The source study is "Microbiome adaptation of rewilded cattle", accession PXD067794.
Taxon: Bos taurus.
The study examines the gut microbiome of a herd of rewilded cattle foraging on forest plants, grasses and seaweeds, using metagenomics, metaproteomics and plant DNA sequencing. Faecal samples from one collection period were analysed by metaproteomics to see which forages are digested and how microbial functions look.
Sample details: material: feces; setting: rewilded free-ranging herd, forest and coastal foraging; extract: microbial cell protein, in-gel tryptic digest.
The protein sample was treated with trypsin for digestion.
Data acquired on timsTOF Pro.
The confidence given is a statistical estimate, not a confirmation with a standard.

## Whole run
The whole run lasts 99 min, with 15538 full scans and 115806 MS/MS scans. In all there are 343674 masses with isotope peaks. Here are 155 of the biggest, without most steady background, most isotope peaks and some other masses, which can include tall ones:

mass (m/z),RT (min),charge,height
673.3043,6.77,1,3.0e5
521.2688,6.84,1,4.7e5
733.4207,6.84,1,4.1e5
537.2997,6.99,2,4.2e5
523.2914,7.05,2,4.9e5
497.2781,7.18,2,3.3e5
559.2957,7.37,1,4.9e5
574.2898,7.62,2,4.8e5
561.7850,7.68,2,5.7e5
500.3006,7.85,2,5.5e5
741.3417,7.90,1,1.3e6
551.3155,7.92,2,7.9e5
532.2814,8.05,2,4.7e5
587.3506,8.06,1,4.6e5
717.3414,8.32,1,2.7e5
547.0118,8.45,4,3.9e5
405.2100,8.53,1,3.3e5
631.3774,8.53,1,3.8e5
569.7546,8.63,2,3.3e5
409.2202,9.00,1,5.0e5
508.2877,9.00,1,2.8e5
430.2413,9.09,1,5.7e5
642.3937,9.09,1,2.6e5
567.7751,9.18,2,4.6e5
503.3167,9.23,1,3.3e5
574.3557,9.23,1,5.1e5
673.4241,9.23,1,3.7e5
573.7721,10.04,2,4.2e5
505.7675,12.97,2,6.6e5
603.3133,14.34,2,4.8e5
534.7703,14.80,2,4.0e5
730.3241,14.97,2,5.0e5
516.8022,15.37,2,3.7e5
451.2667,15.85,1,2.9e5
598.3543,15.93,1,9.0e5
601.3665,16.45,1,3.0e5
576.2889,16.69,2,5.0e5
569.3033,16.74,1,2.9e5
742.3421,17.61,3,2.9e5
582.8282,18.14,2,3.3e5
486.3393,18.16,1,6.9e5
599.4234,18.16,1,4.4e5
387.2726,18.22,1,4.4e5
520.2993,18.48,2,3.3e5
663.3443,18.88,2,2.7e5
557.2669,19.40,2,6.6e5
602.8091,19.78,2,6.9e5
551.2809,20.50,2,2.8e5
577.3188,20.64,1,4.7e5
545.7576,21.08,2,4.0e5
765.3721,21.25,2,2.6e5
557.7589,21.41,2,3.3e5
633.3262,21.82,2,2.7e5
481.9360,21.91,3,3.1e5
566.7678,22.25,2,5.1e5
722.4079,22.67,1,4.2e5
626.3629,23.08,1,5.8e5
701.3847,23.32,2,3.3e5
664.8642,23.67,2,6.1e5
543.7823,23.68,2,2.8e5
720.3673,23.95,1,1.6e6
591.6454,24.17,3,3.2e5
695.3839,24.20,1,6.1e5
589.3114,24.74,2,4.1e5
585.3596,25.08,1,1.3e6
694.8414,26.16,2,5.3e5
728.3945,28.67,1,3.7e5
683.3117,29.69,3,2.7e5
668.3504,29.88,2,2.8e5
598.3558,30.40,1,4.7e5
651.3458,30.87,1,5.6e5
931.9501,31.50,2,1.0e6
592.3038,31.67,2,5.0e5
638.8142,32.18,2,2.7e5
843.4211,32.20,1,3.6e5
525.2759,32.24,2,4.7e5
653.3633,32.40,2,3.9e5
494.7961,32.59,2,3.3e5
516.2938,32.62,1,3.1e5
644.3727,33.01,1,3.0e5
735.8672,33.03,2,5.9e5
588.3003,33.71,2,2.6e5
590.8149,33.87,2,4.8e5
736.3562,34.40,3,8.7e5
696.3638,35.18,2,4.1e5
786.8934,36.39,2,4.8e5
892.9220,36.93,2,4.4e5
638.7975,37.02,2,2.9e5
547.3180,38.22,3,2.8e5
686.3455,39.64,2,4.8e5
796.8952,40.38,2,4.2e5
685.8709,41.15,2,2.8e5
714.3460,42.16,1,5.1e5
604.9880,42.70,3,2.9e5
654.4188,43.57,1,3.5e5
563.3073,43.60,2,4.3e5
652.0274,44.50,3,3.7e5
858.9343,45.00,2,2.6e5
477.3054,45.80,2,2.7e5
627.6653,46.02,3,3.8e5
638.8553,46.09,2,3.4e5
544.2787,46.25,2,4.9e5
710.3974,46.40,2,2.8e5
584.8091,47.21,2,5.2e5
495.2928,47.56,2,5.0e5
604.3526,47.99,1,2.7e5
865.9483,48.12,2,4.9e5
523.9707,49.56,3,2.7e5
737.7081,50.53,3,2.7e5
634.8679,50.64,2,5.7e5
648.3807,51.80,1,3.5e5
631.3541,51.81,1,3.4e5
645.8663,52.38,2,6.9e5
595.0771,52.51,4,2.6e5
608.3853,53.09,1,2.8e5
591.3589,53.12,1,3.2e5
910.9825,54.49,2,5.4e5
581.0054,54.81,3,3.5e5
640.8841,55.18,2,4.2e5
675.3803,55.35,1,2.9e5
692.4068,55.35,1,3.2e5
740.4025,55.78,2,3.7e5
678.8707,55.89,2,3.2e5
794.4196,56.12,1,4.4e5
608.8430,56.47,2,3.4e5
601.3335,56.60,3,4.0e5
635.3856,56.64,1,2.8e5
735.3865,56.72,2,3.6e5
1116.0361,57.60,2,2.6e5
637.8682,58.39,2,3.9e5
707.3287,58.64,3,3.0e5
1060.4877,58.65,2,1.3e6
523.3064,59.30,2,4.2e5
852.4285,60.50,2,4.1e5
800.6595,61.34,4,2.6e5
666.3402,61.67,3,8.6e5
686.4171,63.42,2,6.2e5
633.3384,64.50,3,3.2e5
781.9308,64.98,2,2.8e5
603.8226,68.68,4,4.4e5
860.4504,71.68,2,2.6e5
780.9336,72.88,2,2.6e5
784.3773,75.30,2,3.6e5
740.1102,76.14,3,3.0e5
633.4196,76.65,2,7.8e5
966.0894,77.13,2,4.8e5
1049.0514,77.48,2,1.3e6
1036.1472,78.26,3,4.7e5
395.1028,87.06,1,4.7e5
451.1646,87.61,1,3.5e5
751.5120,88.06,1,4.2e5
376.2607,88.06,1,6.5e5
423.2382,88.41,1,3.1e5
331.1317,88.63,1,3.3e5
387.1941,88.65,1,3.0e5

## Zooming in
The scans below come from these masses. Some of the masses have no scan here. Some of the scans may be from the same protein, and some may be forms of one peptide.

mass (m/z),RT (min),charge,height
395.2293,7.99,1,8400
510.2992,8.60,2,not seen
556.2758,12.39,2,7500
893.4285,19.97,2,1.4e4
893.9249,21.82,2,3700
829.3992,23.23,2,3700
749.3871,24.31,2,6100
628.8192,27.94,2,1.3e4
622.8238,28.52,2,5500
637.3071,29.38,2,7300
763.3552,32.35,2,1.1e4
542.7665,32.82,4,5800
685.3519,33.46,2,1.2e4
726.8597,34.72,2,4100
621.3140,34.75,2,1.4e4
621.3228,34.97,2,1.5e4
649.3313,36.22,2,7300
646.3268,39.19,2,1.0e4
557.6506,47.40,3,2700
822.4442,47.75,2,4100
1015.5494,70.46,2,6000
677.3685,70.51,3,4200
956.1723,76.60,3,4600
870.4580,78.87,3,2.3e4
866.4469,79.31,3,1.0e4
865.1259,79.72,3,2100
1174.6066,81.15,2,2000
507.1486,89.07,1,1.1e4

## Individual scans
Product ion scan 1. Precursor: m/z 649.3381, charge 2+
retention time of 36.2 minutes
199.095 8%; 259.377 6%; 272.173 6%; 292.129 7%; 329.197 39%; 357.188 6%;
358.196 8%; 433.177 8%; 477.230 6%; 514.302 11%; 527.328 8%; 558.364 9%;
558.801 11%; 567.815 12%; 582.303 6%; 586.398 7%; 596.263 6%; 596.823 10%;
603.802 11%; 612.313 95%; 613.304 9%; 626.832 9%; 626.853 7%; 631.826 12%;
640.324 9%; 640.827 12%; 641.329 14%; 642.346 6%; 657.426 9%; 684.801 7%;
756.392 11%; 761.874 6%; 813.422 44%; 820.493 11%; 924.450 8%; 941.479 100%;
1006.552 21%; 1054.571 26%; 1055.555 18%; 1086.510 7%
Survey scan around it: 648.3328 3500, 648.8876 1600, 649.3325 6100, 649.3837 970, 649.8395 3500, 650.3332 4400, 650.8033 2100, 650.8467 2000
Ranked matches: {"[+57.0215]-WLQGNQELPR": "good, 85%"}
From: Ig-like domain-containing protein (A5D7Q2)
Peaks accounted for:
y2 272.173
a2 329.197
b2 357.188
y4 514.302
precursor-H2O 2+ 640.324
precursor-NH3 2+ 640.827
precursor-NH3 2+ M+1 641.329
y5 642.346
y6 756.392
y7 813.422
y8-NH3 924.450
y8 941.479
y9 1054.571

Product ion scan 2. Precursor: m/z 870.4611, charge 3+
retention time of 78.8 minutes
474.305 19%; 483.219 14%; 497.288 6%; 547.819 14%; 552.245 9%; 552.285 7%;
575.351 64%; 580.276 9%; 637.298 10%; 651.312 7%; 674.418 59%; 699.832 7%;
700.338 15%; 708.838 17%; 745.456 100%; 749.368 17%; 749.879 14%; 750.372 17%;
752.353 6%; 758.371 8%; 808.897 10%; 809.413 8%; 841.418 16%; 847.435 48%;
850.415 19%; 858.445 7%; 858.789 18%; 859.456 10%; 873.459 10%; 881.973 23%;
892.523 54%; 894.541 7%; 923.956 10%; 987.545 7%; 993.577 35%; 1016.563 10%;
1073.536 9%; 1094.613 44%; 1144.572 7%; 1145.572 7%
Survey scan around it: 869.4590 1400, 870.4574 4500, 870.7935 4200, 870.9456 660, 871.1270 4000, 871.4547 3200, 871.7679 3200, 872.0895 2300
Ranked matches: {"YLTW[+15.9949]GPLPEAGQSVTTFAVTSVLR": "fair, 70%"}
From: Ig-like domain-containing protein (A5D7Q2), if the peptide is right
Peaks accounted for:
y4 474.305
int. PEAGQ 483.219
y9 2+ 497.288
y10 2+ 547.819
a4 552.285
y5 575.351
b4 580.276
b5 637.298
y6 674.418
y7 745.456
b7 847.435
y17-NH3 2+ 873.459
y17 2+ 881.973
y8 892.523
y9 993.577
b9 1073.536
y10 1094.613
b10 1144.572
b10 M+1 1145.572

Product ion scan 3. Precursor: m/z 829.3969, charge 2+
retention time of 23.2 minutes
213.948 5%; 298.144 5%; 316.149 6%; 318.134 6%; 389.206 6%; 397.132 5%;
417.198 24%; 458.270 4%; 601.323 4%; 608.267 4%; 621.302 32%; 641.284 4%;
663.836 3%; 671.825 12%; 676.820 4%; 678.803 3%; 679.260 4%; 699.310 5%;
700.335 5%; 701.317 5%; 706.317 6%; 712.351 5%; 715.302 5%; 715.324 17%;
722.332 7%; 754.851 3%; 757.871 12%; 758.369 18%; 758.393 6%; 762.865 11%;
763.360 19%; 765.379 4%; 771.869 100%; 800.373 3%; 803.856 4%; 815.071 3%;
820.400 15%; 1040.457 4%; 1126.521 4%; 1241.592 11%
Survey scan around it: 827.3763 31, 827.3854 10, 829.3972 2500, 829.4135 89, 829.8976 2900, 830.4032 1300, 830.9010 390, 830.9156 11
Ranked matches: {"VSETPGQTEQKEDLP": "good, 85%"}
From: Glycophorin B (gypb, D5MTL9)
Peaks accounted for:
b3-H2O 298.144
b3 316.149
b4 417.198
y5 601.323
y11 2+ 621.302
int. PGQTEQ 641.284
y12 2+ 671.825
b13-H2O 2+ 706.317
y6-NH3 712.351
b13 2+ 715.324
b14-H2O 2+ 762.865
b14-NH3 2+ 763.360
b14 2+ 771.869
b8 800.373
precursor-H2O 2+ 820.400
b10-NH3 1040.457
y10-H2O 1126.521
y11 1241.592

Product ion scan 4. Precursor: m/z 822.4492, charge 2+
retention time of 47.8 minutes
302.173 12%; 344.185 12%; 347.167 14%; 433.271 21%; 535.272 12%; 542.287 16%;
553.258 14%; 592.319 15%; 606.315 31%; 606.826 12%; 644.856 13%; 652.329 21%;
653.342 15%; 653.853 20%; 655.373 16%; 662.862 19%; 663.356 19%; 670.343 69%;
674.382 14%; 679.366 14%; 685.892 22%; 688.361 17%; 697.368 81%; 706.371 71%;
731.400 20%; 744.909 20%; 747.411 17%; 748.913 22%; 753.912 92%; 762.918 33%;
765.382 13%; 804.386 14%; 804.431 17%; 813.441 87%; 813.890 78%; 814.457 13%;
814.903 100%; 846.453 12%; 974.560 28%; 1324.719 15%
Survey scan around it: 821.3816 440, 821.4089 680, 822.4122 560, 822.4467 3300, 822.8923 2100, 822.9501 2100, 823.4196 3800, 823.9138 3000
Ranked matches: {"ESGPSLVKPSQTLSLT": "good, 85%"}
From: Ig-like domain-containing protein (A5D7Q2)
Peaks accounted for:
y3-H2O 302.173
y4 433.271
b6-H2O 553.258
b12 2+ 606.315
b7-H2O 652.329
b13-H2O 2+ 653.853
b13 2+ 662.862
b7 670.343
y13 2+ 685.892
b14-H2O 2+ 697.368
b14 2+ 706.371
y7-H2O 731.400
y15-H2O 2+ 748.913
b15-H2O 2+ 753.912
b15 2+ 762.918
precursor-H2O 2+ 813.441
y8 846.453
y9 974.560
b13 1324.719

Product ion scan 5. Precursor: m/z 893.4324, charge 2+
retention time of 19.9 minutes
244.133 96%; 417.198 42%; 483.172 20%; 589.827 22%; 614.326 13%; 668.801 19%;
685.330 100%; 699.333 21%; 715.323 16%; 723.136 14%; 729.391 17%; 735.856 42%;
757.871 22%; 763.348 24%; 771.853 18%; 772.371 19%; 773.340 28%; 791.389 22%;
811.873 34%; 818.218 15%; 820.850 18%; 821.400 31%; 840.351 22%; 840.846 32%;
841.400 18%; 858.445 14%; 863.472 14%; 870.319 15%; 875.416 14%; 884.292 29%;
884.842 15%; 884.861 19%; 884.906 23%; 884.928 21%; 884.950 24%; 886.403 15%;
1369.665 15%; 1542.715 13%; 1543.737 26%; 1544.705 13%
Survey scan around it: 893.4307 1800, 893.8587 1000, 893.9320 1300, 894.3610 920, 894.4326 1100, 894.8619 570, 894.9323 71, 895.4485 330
Relative to scan 3, this peptide measures about 128.07 Da heavier. Recurring here: that scan's b4, b13 2+ and b14 2+. Shifted by that mass, divided by the ion's charge: scan 3's y5 to 729.391 (y6 here), y11 to 1369.665 (y12 here), y11 2+ to 685.330 (y12 2+ here), y12 2+ to 735.856 (y13 2+ here).
Ranked matches: {"VSETPGQTEQKEDLPQ": "good, 90%"}
From: Glycophorin B (gypb, D5MTL9)
Peaks accounted for:
y2 244.133
b4 417.198
y12 2+ 685.330
b7 699.333
b13 2+ 715.323
y6 729.391
y13 2+ 735.856
b14-NH3 2+ 763.348
b14 2+ 771.853
b15-NH3 2+ 811.873
precursor-NH3 2+ 884.906
y12 1369.665
b14 1542.715

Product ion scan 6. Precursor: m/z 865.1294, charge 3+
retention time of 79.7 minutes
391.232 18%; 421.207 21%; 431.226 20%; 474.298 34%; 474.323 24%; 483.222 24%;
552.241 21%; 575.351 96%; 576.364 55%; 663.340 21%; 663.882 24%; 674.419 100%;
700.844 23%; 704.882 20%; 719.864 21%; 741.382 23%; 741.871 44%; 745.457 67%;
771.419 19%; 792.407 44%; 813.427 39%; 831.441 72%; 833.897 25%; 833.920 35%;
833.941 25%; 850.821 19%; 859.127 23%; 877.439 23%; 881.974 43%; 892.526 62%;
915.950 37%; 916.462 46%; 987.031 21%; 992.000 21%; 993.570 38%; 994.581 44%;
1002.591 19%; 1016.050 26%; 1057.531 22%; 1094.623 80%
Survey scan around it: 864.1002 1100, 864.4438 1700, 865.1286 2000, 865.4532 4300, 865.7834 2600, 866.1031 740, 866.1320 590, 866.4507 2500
Ranked matches: {"YLTWGPLPEAGQSVTTFAVTSVLR": "good, 90%"}
From: Ig-like domain-containing protein (A5D7Q2)
Peaks accounted for:
int. TTFA 421.207
y4 474.298
int. PEAGQ 483.222
y5 575.351
y6 674.419
y13 2+ 704.882
y7 745.457
b7-H2O 813.427
b7 831.441
precursor-H2O 3+ 859.127
y17 2+ 881.974
y8 892.526
y19 2+ 987.031
y9 993.570
y9 M+1 994.581
b9 1057.531
y10 1094.623

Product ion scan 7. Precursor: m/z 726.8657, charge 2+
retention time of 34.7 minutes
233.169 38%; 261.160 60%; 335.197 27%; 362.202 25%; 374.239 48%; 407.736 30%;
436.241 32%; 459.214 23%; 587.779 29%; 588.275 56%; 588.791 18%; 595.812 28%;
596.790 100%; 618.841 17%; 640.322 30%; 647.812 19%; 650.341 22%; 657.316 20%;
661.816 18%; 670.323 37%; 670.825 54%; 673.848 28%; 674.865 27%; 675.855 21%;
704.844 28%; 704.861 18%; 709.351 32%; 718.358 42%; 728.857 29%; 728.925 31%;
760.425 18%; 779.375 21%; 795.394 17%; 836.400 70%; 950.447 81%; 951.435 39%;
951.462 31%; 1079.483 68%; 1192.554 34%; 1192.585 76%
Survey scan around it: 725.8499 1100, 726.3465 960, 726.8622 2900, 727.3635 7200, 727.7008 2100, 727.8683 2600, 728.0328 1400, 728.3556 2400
Ranked matches: {"IFLENGEDVTTSK": "firm, 99%"}
From: Guanylate cyclase (GUCY2C, F1N5B2)
Peaks accounted for:
a2 233.169
b2 261.160
y3 335.197
b3 374.239
y4 436.241
y11-H2O 2+ 587.779
y11-NH3 2+ 588.275
y11 2+ 596.790
y6 650.341
b6-NH3 657.316
y12-NH3 2+ 661.816
y12 2+ 670.323
y12 2+ M+1 670.825
precursor-NH3 2+ 718.358
y7 779.375
y8 836.400
y9 950.447
y10 1079.483
y11 1192.554

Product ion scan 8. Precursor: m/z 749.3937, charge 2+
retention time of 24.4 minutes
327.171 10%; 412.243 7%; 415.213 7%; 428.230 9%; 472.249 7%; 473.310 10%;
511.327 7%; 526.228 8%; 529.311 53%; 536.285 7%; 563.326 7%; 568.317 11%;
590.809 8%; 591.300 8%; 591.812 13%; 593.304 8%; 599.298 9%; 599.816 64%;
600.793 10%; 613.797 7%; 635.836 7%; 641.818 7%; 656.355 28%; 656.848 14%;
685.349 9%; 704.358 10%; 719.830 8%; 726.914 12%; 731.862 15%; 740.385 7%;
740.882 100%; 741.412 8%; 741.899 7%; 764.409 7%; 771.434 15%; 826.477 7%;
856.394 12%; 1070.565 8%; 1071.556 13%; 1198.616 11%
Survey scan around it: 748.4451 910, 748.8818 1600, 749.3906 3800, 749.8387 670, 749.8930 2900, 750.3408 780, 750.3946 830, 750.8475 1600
Ranked matches: {"WLQGNQELPREK": "firm, 99%"}
From: Ig-like domain-containing protein (A5D7Q2)
Peaks accounted for:
b3 428.230
y4 529.311
y10-H2O 2+ 590.809
y10-NH3 2+ 591.300
b5 599.298
y10 2+ 599.816
y11 2+ 656.355
precursor-H2O 2+ 740.385
precursor-NH3 2+ 740.882
y6 771.434
b7 856.394
y9 1070.565
y10 1198.616

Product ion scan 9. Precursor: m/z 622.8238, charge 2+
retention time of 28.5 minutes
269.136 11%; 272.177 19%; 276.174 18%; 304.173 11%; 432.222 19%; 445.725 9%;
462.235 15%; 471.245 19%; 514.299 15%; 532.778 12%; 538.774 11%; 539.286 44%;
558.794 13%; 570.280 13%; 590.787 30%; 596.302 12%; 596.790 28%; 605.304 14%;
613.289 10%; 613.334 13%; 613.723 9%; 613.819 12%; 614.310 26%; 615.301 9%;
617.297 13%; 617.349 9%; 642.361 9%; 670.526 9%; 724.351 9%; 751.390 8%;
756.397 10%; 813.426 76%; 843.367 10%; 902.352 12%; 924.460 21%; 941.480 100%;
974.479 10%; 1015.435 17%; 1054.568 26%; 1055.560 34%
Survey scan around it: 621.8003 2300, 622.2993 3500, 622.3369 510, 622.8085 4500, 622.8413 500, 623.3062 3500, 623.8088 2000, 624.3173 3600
Relative to scan 1, the neutral mass is about 53.03 Da lighter. Shared peaks include scan 1's y2, y4, y5, y6, y7, y8 and y9.
Ranked matches: {"W[+3.9949]LQGNQELPR": "good, 90%"}
From: Ig-like domain-containing protein (A5D7Q2)
Peaks accounted for:
y2 272.177
a2 276.174
b3 432.222
y8-H2O 2+ 462.235
y8 2+ 471.245
y4 514.299
precursor-H2O 2+ 613.819
precursor-NH3 2+ 614.310
y5 642.361
y6 756.397
y7 813.426
b7-NH3 843.367
y8-NH3 924.460
y8 941.480
y9 1054.568

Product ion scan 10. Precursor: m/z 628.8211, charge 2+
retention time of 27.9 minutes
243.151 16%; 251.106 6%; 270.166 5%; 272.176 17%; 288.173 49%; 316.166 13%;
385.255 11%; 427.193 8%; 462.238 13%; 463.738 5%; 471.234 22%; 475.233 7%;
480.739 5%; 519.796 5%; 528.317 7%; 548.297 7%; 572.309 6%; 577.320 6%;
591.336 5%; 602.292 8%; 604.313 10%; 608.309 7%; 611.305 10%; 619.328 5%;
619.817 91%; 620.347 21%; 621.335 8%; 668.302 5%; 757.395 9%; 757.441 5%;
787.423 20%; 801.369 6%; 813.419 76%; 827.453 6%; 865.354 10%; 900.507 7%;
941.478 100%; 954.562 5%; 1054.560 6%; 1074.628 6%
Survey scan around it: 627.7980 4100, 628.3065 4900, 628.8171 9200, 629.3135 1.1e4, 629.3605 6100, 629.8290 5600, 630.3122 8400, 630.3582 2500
Compared with scan 9, this peptide measures about 11.99 Da heavier. The peaks in common include scan 9's y7, y8 and y9.
Ranked matches: {"W[+15.9949]LQGNQELPR": "good, 90%"}
From: Ig-like domain-containing protein (A5D7Q2)
Peaks accounted for:
a2 288.173
b2 316.166
y3 385.255
b3-NH3 427.193
y8-H2O 2+ 462.238
precursor-H2O 2+ 619.817
y7 813.419
y8 941.478
y9 1054.560

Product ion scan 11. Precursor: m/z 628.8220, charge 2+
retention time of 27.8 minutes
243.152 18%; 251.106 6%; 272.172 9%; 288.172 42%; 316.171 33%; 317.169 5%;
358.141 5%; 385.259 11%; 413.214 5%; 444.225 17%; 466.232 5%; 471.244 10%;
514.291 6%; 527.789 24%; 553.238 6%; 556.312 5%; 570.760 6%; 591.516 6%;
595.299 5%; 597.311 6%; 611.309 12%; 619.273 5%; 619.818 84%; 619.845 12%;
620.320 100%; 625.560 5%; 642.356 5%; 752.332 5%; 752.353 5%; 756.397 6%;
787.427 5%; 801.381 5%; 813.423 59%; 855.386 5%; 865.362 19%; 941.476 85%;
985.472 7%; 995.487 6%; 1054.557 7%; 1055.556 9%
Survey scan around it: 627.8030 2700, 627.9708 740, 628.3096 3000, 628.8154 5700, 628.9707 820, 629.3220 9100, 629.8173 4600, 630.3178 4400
The same precursor as scan 10 and at about the same time. Shared peaks include scan 10's b2, y3, y7, y8 and y9.
Ranked matches: {"W[+15.9949]LQGNQELPR": "good, 90%"}
From: Ig-like domain-containing protein (A5D7Q2)
Peaks accounted for:
y2 272.172
a2 288.172
b2 316.171
y3 385.259
int. LQGN 413.214
b3 444.225
y8 2+ 471.244
y4 514.291
y9 2+ 527.789
precursor-H2O 2+ 619.818
precursor-NH3 2+ 620.320
y5 642.356
y6 756.397
y7 813.423
y8 941.476
b8 985.472
y9 1054.557
y9 M+1 1055.556

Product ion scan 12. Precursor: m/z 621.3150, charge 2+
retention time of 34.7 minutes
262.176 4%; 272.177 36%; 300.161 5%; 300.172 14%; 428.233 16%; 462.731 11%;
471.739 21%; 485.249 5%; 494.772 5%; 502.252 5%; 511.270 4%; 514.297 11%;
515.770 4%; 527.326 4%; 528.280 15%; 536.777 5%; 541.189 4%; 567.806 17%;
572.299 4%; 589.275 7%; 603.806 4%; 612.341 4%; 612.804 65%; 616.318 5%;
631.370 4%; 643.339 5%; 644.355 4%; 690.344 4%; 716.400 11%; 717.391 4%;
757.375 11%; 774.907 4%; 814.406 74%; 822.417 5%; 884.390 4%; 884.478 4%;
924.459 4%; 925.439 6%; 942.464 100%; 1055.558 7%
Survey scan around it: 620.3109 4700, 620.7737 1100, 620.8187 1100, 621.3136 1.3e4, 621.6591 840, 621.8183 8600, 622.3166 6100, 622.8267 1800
Compared with scan 8, this peptide measures about 256.16 Da lighter. Recurring here: that scan's b3. Moved by the same mass, divided by the ion's charge: that scan's y9 to 814.406 (y7 here), y10 to 942.464 (y8 here), y10 2+ to 471.739 (y8 2+ here), y11 2+ to 528.280 (y9 2+ here).
Ranked matches: {"WLQGNQ[+0.9840]ELPR": "firm, 98%"}
From: Ig-like domain-containing protein (A5D7Q2)
Peaks accounted for:
a2 272.177
b2 300.172
b3 428.233
y8-H2O 2+ 462.731
y8 2+ 471.739
b4 485.249
y4 514.297
y9 2+ 528.280
precursor-NH3 2+ 612.804
y5 643.339
y6 757.375
y7 814.406
y8-H2O 924.459
y8-NH3 925.439
y8 942.464
y9 1055.558

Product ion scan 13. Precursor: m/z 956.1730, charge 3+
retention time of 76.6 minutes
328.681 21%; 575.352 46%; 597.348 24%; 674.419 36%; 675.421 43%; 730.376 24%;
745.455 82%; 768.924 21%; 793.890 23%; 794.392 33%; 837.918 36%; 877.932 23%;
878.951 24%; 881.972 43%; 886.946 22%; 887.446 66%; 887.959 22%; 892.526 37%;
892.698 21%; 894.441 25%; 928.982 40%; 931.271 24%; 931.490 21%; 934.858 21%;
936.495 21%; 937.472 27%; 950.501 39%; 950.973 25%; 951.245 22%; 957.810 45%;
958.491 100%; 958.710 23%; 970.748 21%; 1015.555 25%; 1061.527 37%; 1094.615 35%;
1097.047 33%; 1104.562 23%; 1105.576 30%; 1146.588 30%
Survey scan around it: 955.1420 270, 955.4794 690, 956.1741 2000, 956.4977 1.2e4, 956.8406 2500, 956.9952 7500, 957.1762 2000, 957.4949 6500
Ranked matches: {"EKYLTW[+15.9949]GPLPEAGQSVTTFAVTSVLR": "speculative, 35%"}
From: Ig-like domain-containing protein (A5D7Q2), if the peptide is right
Peaks accounted for:
y5 575.352
y11 2+ 597.348
y6 674.419
y7 745.455
y15 2+ 768.924
b14 2+ 793.890
b14 2+ M+1 794.392
y17 2+ 881.972
b16 2+ 886.946
y8 892.526
b7 894.441
b17 2+ 937.472
precursor-NH3 3+ 950.501
y20 2+ 1015.555
b19 2+ 1061.527
y10 1094.615
b20 2+ 1097.047
b21 2+ 1146.588

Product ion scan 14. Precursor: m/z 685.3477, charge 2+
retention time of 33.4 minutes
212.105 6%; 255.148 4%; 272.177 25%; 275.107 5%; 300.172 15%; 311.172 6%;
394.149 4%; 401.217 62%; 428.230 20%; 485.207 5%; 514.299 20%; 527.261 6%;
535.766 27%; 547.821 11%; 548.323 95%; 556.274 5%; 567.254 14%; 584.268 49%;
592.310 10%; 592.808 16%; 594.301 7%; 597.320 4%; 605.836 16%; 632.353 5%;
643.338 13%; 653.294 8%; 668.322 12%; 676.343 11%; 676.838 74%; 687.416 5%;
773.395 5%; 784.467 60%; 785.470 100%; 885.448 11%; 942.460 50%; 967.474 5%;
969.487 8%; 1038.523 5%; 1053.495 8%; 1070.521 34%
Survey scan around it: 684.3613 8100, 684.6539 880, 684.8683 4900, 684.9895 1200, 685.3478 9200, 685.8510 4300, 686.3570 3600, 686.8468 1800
Compared with scan 8, the neutral mass is about 128.09 Da lighter. Recurring here: scan 8's b3. Moved by the same mass, divided by the ion's charge: that scan's y4 to 401.217 (y3 here), y6 to 643.338 (y5 here), y9 to 942.460 (y8 here), y10 to 1070.521 (y9 here), y10 2+ to 535.766 (y9 2+ here).
Ranked matches: {"WLQGNQELPRE": "firm, 99%"}
From: Ig-like domain-containing protein (A5D7Q2)
Peaks accounted for:
a2 272.177
b2 300.172
y3 401.217
b3 428.230
y4 514.299
y9-NH3 2+ 527.261
y9 2+ 535.766
y10 2+ 592.310
y5 643.338
precursor-H2O 2+ 676.343
precursor-NH3 2+ 676.838
y7 885.448
y8 942.460
b8 969.487
y9-NH3 1053.495
y9 1070.521

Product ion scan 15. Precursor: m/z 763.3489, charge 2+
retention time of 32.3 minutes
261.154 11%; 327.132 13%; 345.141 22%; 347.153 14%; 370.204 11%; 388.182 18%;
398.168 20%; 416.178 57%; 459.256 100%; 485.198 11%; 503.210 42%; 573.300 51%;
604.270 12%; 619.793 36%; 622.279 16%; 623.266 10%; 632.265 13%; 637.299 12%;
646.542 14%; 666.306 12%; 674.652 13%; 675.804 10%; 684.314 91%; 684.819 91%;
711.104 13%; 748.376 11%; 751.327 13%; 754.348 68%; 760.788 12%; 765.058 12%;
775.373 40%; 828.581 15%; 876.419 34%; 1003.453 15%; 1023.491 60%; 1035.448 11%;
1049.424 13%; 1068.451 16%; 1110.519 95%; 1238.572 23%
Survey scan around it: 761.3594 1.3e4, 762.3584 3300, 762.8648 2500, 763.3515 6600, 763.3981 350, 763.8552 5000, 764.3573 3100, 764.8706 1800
Ranked matches: {"SAEGASFTW[+15.9949]NPTGGK": "good, 90%"}
From: Ig-like domain-containing protein (A5D7Q2)
Peaks accounted for:
y3 261.154
b4-H2O 327.132
b4 345.141
a5 388.182
b5-H2O 398.168
b5 416.178
y5 459.256
b6-H2O 485.198
b6 503.210
y6 573.300
y12 2+ 619.793
b7-H2O 632.265
y13-NH3 2+ 675.804
y13 2+ 684.314
y13 2+ M+1 684.819
b8 751.327
precursor-H2O 2+ 754.348
y7 775.373
y8 876.419
y9 1023.491
b10-H2O 1049.424
y10 1110.519
y12 1238.572

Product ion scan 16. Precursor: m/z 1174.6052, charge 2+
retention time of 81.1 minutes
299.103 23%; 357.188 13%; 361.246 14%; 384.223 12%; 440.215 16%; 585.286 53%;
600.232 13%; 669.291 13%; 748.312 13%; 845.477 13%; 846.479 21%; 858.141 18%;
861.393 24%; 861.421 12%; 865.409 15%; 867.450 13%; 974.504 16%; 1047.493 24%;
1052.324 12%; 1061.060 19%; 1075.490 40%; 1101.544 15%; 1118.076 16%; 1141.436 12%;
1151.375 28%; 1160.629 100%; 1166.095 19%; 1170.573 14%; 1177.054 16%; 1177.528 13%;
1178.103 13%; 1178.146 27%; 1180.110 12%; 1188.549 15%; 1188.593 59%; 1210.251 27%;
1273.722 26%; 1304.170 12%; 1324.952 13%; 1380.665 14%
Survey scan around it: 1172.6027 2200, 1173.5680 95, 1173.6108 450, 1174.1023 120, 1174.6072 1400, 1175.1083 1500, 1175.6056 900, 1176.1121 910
Ranked matches: {"LDQEVEFDVLPAFDALGQLTK": "good, 90%"}
From: 2'-5' oligoadenylate synthase (OAS1X, F1N009)
Peaks accounted for:
y3 361.246
b5 585.286
y8 845.477
b7 861.393
b9 1075.490
y20 2+ 1118.076
y11 1160.629
precursor-NH3 2+ 1166.095
b10-H2O 1170.573
b10 1188.593
y12 1273.722

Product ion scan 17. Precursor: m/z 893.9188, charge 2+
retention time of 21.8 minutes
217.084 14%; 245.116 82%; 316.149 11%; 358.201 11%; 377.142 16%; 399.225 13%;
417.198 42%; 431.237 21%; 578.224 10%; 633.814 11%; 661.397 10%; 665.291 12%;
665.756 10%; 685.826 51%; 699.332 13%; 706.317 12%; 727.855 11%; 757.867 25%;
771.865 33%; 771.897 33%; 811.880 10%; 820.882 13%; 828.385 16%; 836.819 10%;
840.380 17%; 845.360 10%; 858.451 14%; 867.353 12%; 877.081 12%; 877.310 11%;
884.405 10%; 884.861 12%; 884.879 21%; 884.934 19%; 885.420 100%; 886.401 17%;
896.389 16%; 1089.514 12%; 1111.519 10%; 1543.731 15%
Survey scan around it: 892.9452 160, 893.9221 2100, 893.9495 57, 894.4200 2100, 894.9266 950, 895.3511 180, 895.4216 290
Ranked matches: {"VSETPGQTEQKEDLPQ[+0.9840]": "tentative, 45%"}
From: Glycophorin B (gypb, D5MTL9), if the peptide is right
Peaks accounted for:
int. SE 217.084
y2 245.116
b3 316.149
y3 358.201
b4 417.198
y12 2+ 685.826
b7 699.332
b13-H2O 2+ 706.317
b14 2+ 771.865
b15-NH3 2+ 811.880
precursor-NH3 2+ 885.420

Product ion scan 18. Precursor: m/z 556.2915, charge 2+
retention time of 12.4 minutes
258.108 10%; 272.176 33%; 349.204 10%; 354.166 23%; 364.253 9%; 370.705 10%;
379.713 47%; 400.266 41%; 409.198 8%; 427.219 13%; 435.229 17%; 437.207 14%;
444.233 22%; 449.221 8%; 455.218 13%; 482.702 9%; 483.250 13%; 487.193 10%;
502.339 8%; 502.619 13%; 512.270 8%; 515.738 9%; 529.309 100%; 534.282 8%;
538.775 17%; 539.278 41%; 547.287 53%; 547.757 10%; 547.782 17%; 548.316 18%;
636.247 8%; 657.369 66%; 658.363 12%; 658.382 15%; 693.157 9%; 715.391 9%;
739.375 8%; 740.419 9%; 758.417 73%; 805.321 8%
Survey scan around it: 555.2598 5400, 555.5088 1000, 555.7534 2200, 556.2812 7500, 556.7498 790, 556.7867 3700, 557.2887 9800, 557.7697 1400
Ranked matches: {"[-17.0265]-QIETQEKPR": "firm, 99%"}
From: Spectrin beta chain (SPTB, F1MKE9)
Peaks accounted for:
int. QE 258.108
y2 272.176
b3 354.166
y6-H2O 2+ 370.705
y6 2+ 379.713
y3 400.266
a4 427.219
y7-H2O 2+ 435.229
b4-H2O 437.207
y7 2+ 444.233
b4 455.218
y4 529.309
precursor-H2O 2+ 547.287
precursor-NH3 2+ 547.782
y5 657.369
y6-H2O 740.419
y6 758.417

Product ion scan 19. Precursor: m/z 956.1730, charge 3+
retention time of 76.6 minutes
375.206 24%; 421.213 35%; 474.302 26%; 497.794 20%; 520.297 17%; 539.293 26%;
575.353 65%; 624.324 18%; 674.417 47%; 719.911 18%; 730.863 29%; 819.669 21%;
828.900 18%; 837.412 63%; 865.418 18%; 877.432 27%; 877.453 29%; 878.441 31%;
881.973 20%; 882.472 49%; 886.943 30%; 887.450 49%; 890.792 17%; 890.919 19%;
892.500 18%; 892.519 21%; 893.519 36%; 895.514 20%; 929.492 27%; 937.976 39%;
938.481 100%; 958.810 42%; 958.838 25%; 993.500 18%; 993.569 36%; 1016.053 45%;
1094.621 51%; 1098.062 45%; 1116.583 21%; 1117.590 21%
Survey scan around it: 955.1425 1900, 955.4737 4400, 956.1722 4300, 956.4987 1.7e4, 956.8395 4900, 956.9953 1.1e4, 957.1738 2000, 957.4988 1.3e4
Ranked matches: {"EKYLTWGP[+15.9949]LPEAGQSVTTFAVTSVLR": "speculative, 20%", "EKYLTW[+15.9949]GPLPEAGQSVTTFAVTSVLR": "speculative, 15%"}
From: Ig-like domain-containing protein (A5D7Q2), if the peptide is right
Peaks accounted for under the best match:
b3 421.213
y4 474.302
y10-NH3 2+ 539.293
y5 575.353
y6 674.417
b15-NH3 2+ 828.900
b15 2+ 837.412
b7 878.441
y17 2+ 881.973
b16 2+ 886.943
b16 2+ M+1 887.450
y8 892.519
y18-H2O 2+ 929.492
y9 993.569
y10 1094.621
y21 2+ 1116.583

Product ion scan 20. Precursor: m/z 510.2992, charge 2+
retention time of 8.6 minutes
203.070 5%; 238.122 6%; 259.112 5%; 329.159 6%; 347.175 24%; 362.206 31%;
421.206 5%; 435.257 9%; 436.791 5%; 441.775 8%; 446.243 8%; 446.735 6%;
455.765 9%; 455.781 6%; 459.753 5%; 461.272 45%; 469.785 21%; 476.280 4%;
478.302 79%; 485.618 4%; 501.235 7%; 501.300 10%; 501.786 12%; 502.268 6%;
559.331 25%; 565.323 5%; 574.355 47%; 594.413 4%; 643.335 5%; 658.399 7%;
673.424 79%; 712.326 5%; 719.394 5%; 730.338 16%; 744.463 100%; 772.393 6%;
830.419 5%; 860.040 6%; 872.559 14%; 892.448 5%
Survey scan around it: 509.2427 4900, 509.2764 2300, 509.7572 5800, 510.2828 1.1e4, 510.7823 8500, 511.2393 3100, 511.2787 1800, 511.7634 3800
Ranked matches: {"QFAVLVSQK": "firm, 99%"}
From: Spectrin beta chain (SPTB, F1MKE9)
Peaks accounted for:
b2-NH3 259.112
b3-H2O 329.159
b3 347.175
y3 362.206
b4 446.243
y4 461.272
precursor-H2O 2+ 501.300
precursor-NH3 2+ 501.786
b5 559.331
y5 574.355
b6 658.399
y6 673.424
y7 744.463

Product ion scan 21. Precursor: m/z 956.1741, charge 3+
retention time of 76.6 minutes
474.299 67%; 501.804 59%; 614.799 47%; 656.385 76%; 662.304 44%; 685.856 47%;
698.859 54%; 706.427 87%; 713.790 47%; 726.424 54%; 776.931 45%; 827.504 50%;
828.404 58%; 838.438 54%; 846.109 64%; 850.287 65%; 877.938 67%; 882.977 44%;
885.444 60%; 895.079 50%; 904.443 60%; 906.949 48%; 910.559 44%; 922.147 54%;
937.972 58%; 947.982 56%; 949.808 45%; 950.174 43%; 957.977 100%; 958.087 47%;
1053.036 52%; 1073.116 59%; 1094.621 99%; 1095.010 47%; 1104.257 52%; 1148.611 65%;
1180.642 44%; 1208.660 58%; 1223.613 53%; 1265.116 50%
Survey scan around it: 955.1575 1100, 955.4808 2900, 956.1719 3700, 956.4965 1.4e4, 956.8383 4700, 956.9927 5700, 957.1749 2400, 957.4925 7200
Ranked matches: {"EKYLTW[+15.9949]GPLPEAGQSVTTFAVTSVLR": "speculative, 35%"}
From: Ig-like domain-containing protein (A5D7Q2), if the peptide is right
Peaks accounted for:
y4 474.299
b15-H2O 2+ 828.404
b16-H2O 2+ 877.938
precursor-H2O 3+ 950.174
y10 1094.621

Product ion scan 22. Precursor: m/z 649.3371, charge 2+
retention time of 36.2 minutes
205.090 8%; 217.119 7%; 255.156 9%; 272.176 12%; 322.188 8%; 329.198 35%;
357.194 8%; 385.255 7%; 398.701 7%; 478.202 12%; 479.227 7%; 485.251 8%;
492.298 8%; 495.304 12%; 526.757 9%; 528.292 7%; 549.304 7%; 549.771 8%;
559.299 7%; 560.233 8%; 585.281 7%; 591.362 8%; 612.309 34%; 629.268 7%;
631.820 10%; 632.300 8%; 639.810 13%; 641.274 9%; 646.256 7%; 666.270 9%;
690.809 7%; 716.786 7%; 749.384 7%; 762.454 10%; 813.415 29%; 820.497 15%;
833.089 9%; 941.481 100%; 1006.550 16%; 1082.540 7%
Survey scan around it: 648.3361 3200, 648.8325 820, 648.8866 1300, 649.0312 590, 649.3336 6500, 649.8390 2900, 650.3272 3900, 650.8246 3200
Ranked matches: {"[+57.0215]-WLQGNQELPR": "tentative, 40%"}
From: Ig-like domain-containing protein (A5D7Q2), if the peptide is right
Peaks accounted for:
y2 272.176
a2 329.198
b2 357.194
y3 385.255
y7-NH3 2+ 398.701
b3 485.251
y7 813.415
y8 941.481

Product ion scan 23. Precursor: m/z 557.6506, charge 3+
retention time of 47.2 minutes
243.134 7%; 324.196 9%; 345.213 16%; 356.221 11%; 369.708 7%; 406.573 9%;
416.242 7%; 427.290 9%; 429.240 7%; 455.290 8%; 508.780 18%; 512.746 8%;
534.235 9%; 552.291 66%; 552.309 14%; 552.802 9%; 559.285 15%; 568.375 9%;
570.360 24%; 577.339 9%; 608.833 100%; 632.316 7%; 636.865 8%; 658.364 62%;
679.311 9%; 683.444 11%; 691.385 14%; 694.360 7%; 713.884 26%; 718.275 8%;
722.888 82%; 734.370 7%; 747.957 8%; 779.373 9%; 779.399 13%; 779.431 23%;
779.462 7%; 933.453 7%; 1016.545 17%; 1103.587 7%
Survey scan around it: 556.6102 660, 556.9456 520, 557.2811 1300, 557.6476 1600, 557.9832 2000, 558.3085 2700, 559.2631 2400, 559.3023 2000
Ranked matches: {"LLEVLSGEM[+15.9949]LPKPTK": "firm, 99%"}
From: Spectrin beta chain (SPTB, F1MKE9)
Peaks accounted for:
int. LE 243.134
y3 345.213
b3 356.221
a4 427.290
b4 455.290
y9 2+ 508.780
y10 2+ 552.291
b5 568.375
y5 570.360
y11 2+ 608.833
y12 2+ 658.364
y6 683.444
y13-H2O 2+ 713.884
y13 2+ 722.888
y14 2+ 779.431
y9 1016.545
y10 1103.587

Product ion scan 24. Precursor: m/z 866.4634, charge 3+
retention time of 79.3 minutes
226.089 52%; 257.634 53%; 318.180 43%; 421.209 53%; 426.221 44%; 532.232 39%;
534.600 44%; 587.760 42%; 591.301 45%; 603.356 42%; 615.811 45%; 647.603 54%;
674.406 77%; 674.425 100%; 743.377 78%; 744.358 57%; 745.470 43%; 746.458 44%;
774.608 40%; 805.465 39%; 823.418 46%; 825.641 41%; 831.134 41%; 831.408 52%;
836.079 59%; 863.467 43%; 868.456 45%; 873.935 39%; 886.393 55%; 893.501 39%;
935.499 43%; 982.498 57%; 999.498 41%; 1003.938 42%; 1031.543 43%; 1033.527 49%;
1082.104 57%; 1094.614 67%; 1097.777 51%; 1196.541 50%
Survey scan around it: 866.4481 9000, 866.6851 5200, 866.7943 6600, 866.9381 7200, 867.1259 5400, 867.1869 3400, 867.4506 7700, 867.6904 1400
Ranked matches: {"YLTW[+3.9949]GPLPEAGQSVTTFAVTSVLR": "speculative, 30%"}
From: Ig-like domain-containing protein (A5D7Q2), if the peptide is right
Peaks accounted for:
y6 674.425
y7 745.470
y10 1094.614

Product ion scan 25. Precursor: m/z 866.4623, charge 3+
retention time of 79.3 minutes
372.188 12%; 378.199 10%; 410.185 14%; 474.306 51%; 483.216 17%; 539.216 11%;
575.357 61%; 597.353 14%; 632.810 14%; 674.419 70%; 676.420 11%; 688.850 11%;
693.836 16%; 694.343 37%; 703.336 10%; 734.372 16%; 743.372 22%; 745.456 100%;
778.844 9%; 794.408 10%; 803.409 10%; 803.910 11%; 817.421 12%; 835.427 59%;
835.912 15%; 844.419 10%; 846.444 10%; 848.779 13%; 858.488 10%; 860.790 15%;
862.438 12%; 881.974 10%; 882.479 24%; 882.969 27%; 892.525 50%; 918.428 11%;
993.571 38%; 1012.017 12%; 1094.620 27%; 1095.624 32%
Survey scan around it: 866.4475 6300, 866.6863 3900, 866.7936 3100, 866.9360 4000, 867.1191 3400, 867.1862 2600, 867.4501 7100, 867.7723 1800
Ranked matches: {"YLTW[+3.9949]GPLPEAGQSVTTFAVTSVLR": "speculative, 35%"}
From: Ig-like domain-containing protein (A5D7Q2), if the peptide is right
Peaks accounted for:
int. GQSV 372.188
b3 378.199
y4 474.306
int. PEAGQ 483.216
y5 575.357
y11 2+ 597.353
y6 674.419
y7 745.456
b7-H2O 817.421
b7 835.427
precursor-NH3 3+ 860.790
y17 2+ 881.974
y8 892.525
y9 993.571
y10 1094.620
y10 M+1 1095.624

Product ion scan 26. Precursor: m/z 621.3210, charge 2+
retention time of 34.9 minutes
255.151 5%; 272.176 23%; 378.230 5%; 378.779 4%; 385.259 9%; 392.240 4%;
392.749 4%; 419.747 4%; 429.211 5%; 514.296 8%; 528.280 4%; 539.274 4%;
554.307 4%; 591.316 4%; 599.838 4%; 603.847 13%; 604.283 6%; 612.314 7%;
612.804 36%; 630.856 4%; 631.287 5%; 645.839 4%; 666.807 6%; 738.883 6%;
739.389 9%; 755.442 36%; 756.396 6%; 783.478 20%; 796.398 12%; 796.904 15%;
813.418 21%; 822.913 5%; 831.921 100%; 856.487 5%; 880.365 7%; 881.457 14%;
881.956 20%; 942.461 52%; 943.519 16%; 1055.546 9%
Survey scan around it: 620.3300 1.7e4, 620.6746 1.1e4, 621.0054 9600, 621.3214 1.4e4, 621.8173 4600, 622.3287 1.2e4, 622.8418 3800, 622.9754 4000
The same precursor as scan 12 and at about the same time. A modification may sit on another residue here, which would move the fragments between the two sites. Shared peaks include scan 12's y4, y8, y9 and y9 2+.
Ranked matches: {"WLQ[+0.9840]GNQELPR": "firm, 99%"}
From: Ig-like domain-containing protein (A5D7Q2)
Peaks accounted for:
y2 272.176
y3 385.259
b3 429.211
y4 514.296
y9 2+ 528.280
precursor-H2O 2+ 612.314
precursor-NH3 2+ 612.804
y6 756.396
y7-NH3 796.398
y7 813.418
y8 942.461
y9 1055.546

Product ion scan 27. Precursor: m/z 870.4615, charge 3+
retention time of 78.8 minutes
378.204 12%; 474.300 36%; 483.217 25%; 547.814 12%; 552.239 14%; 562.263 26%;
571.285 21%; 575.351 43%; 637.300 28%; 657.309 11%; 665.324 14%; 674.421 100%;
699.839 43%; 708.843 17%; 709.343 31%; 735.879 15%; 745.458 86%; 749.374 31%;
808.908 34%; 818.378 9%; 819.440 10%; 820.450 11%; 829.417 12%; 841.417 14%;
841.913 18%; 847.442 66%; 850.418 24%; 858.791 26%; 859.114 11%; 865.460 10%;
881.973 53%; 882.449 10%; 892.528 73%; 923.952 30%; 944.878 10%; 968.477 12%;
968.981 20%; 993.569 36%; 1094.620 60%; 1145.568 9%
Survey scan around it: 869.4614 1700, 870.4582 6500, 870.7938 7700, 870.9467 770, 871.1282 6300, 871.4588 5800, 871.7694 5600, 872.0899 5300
Ranked matches: {"YLTW[+15.9949]GPLPEAGQSVTTFAVTSVLR": "tentative, 40%"}
From: Ig-like domain-containing protein (A5D7Q2), if the peptide is right
Peaks accounted for:
b3 378.204
y4 474.300
int. PEAGQ 483.217
y10 2+ 547.814
b4-H2O 562.263
y5 575.351
b5 637.300
y6 674.421
y7 745.458
a7 819.440
b7-H2O 829.417
b7 847.442
y17 2+ 881.973
y8 892.528
y9 993.569
y10 1094.620

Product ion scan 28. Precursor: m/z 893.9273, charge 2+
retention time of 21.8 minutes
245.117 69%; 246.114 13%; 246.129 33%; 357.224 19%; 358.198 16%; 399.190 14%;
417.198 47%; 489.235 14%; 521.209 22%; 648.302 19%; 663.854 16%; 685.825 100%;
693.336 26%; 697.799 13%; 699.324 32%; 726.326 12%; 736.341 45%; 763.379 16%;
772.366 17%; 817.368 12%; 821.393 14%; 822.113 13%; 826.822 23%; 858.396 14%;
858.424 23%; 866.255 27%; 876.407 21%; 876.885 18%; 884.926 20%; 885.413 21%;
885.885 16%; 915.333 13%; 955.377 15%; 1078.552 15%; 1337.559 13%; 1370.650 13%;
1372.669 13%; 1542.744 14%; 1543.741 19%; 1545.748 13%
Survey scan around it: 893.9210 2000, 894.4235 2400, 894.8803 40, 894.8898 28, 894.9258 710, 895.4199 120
Against scan 5, this peptide measures about 0.99 Da heavier. Shared peaks include that scan's b4, b7 and b14. Shifted by that mass, divided by the ion's charge: that scan's y2 to 245.117, y12 to 1370.650, y12 2+ to 685.825, y13 2+ to 736.341.
Ranked matches: {"VSETPGQTEQKEDLPQ[+0.9840]": "tentative, 60%"}
From: Glycophorin B (gypb, D5MTL9), if the peptide is right
Peaks accounted for:
y2 245.117
y3 358.198
b4-H2O 399.190
b4 417.198
y12 2+ 685.825
b7 699.324
y13 2+ 736.341
y7 858.424
precursor-H2O 2+ 884.926
precursor-NH3 2+ 885.413
y12 1370.650
b14 1542.744
b14 M+1 1543.741

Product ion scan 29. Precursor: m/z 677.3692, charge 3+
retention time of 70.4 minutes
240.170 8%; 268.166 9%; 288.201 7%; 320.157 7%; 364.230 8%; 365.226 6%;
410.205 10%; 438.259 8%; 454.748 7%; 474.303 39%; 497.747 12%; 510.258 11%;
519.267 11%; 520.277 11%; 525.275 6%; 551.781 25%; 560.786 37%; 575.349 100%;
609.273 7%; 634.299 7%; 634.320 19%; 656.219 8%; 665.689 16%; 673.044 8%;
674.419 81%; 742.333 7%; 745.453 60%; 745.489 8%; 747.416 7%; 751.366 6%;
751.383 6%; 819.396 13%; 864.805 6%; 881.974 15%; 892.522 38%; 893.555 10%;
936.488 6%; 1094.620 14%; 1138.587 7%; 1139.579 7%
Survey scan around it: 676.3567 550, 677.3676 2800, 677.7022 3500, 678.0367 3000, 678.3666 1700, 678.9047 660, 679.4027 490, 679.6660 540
Against scan 6, the neutral mass is about 563.28 Da lighter. Recurring here: scan 6's y4, y5, y6, y7, y8, y10 and y17 2+. Moved by the same mass: that scan's b7 to 268.166 (b3 here).
Ranked matches: {"GPLPEAGQSVTTFAVTSVLR": "good, 90%"}
From: Ig-like domain-containing protein (A5D7Q2)
Peaks accounted for:
a3 240.170
b3 268.166
y2 288.201
y7-H2O 2+ 364.230
y8-NH3 2+ 438.259
y4 474.303
y5 575.349
y6 674.419
y7 745.453
b9-H2O 819.396
y17 2+ 881.974
y8 892.522
b10 936.488
y10 1094.620
b12 1138.587

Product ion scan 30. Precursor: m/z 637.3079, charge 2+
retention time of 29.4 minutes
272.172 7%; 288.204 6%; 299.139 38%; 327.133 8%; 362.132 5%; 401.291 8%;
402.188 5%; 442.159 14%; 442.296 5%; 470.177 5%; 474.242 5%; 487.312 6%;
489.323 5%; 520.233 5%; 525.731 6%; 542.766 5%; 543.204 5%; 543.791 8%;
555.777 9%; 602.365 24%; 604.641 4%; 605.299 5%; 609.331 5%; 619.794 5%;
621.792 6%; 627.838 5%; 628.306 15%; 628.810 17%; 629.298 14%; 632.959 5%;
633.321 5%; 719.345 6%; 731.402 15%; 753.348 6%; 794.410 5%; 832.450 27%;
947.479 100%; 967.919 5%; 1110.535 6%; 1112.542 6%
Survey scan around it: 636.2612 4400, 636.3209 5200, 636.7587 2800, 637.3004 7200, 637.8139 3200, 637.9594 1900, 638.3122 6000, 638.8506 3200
Ranked matches: {"YYDTENSIIR": "firm, 99%"}
From: 2'-5' oligoadenylate synthase (OAS1X, F1N009)
Peaks accounted for:
y2 288.204
a2 299.139
b2 327.133
y3 401.291
b3 442.159
y8 2+ 474.242
b4 543.204
y9 2+ 555.777
y5 602.365
precursor-H2O 2+ 628.306
precursor-H2O 2+ M+1 628.810
y6 731.402
y7 832.450
y8 947.479
y9 1110.535

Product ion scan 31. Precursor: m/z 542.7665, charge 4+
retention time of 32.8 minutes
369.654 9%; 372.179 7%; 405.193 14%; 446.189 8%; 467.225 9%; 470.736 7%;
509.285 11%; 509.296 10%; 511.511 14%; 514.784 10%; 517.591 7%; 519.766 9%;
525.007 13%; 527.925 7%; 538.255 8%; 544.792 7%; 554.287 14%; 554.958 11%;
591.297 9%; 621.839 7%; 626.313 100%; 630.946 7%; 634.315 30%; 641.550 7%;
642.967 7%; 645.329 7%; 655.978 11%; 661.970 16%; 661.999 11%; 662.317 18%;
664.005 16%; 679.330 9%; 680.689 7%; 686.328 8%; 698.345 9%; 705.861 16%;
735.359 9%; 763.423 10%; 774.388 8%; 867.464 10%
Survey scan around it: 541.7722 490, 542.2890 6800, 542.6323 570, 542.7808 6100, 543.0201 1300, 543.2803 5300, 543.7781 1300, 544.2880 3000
Ranked matches: no peptide assigned

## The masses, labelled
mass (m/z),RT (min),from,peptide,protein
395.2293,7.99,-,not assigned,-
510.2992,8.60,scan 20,QFAVLVSQK,SPTB
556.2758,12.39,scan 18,[-17.0265]-QIETQEKPR,SPTB
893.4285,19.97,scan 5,VSETPGQTEQKEDLPQ,gypb
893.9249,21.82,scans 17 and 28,VSETPGQTEQKEDLPQ[+0.9840] (uncertain),"gypb, if the peptide is right"
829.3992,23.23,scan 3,VSETPGQTEQKEDLP,gypb
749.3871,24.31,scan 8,WLQGNQELPREK,Ig-like domain-containing protein (A5D7Q2)
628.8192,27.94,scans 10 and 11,W[+15.9949]LQGNQELPR,Ig-like domain-containing protein (A5D7Q2)
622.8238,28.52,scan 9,W[+3.9949]LQGNQELPR,Ig-like domain-containing protein (A5D7Q2)
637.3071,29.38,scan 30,YYDTENSIIR,OAS1X
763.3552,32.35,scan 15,SAEGASFTW[+15.9949]NPTGGK,Ig-like domain-containing protein (A5D7Q2)
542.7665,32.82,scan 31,not assigned,-
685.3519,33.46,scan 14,WLQGNQELPRE,Ig-like domain-containing protein (A5D7Q2)
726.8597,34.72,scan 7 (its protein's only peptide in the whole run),IFLENGEDVTTSK,GUCY2C (rests on one peptide)
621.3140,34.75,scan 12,WLQGNQ[+0.9840]ELPR,Ig-like domain-containing protein (A5D7Q2)
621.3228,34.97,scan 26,WLQ[+0.9840]GNQELPR,Ig-like domain-containing protein (A5D7Q2)
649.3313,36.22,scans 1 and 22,[+57.0215]-WLQGNQELPR,Ig-like domain-containing protein (A5D7Q2)
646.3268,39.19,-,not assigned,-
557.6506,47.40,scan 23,LLEVLSGEM[+15.9949]LPKPTK,SPTB
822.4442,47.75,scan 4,ESGPSLVKPSQTLSLT,Ig-like domain-containing protein (A5D7Q2)
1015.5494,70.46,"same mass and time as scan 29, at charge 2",GPLPEAGQSVTTFAVTSVLR,Ig-like domain-containing protein (A5D7Q2)
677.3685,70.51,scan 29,GPLPEAGQSVTTFAVTSVLR,Ig-like domain-containing protein (A5D7Q2)
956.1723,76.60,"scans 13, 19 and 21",EKYLTW[+15.9949]GPLPEAGQSVTTFAVTSVLR (only a guess),"Ig-like domain-containing protein (A5D7Q2), if the peptide is right"
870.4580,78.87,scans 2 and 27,YLTW[+15.9949]GPLPEAGQSVTTFAVTSVLR (uncertain),"Ig-like domain-containing protein (A5D7Q2), if the peptide is right"
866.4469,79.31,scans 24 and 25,YLTW[+3.9949]GPLPEAGQSVTTFAVTSVLR (only a guess),"Ig-like domain-containing protein (A5D7Q2), if the peptide is right"
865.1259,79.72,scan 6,YLTWGPLPEAGQSVTTFAVTSVLR,Ig-like domain-containing protein (A5D7Q2)
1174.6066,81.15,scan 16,LDQEVEFDVLPAFDALGQLTK,OAS1X
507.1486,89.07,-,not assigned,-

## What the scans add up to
- Scans 1, 4, 6, 8, 9, 10, 11, 12, 14, 15, 26 and 29: 7 peptides of Ig-like domain-containing protein (A5D7Q2). These scans cover residues 25-40, 287-301 and 398-433 of its 487 residues. Scans 2, 13, 19, 21, 22, 24, 25 and 27 may belong here too.
- Scans 3 and 5: 2 peptides of Glycophorin B (gypb, D5MTL9). These scans cover residues 71-86 of its 86 residues. Scans 17 and 28 may belong here too.
- Scans 16 and 30: 2 peptides of 2'-5' oligoadenylate synthase (OAS1X, F1N009). These scans cover residues 139-159 and 274-283 of its 383 residues.
- Scans 18, 20 and 23: 3 peptides of Spectrin beta chain (SPTB, F1MKE9). These scans cover residues 91-105, 1345-1353 and 1925-1933 of its 2331 residues.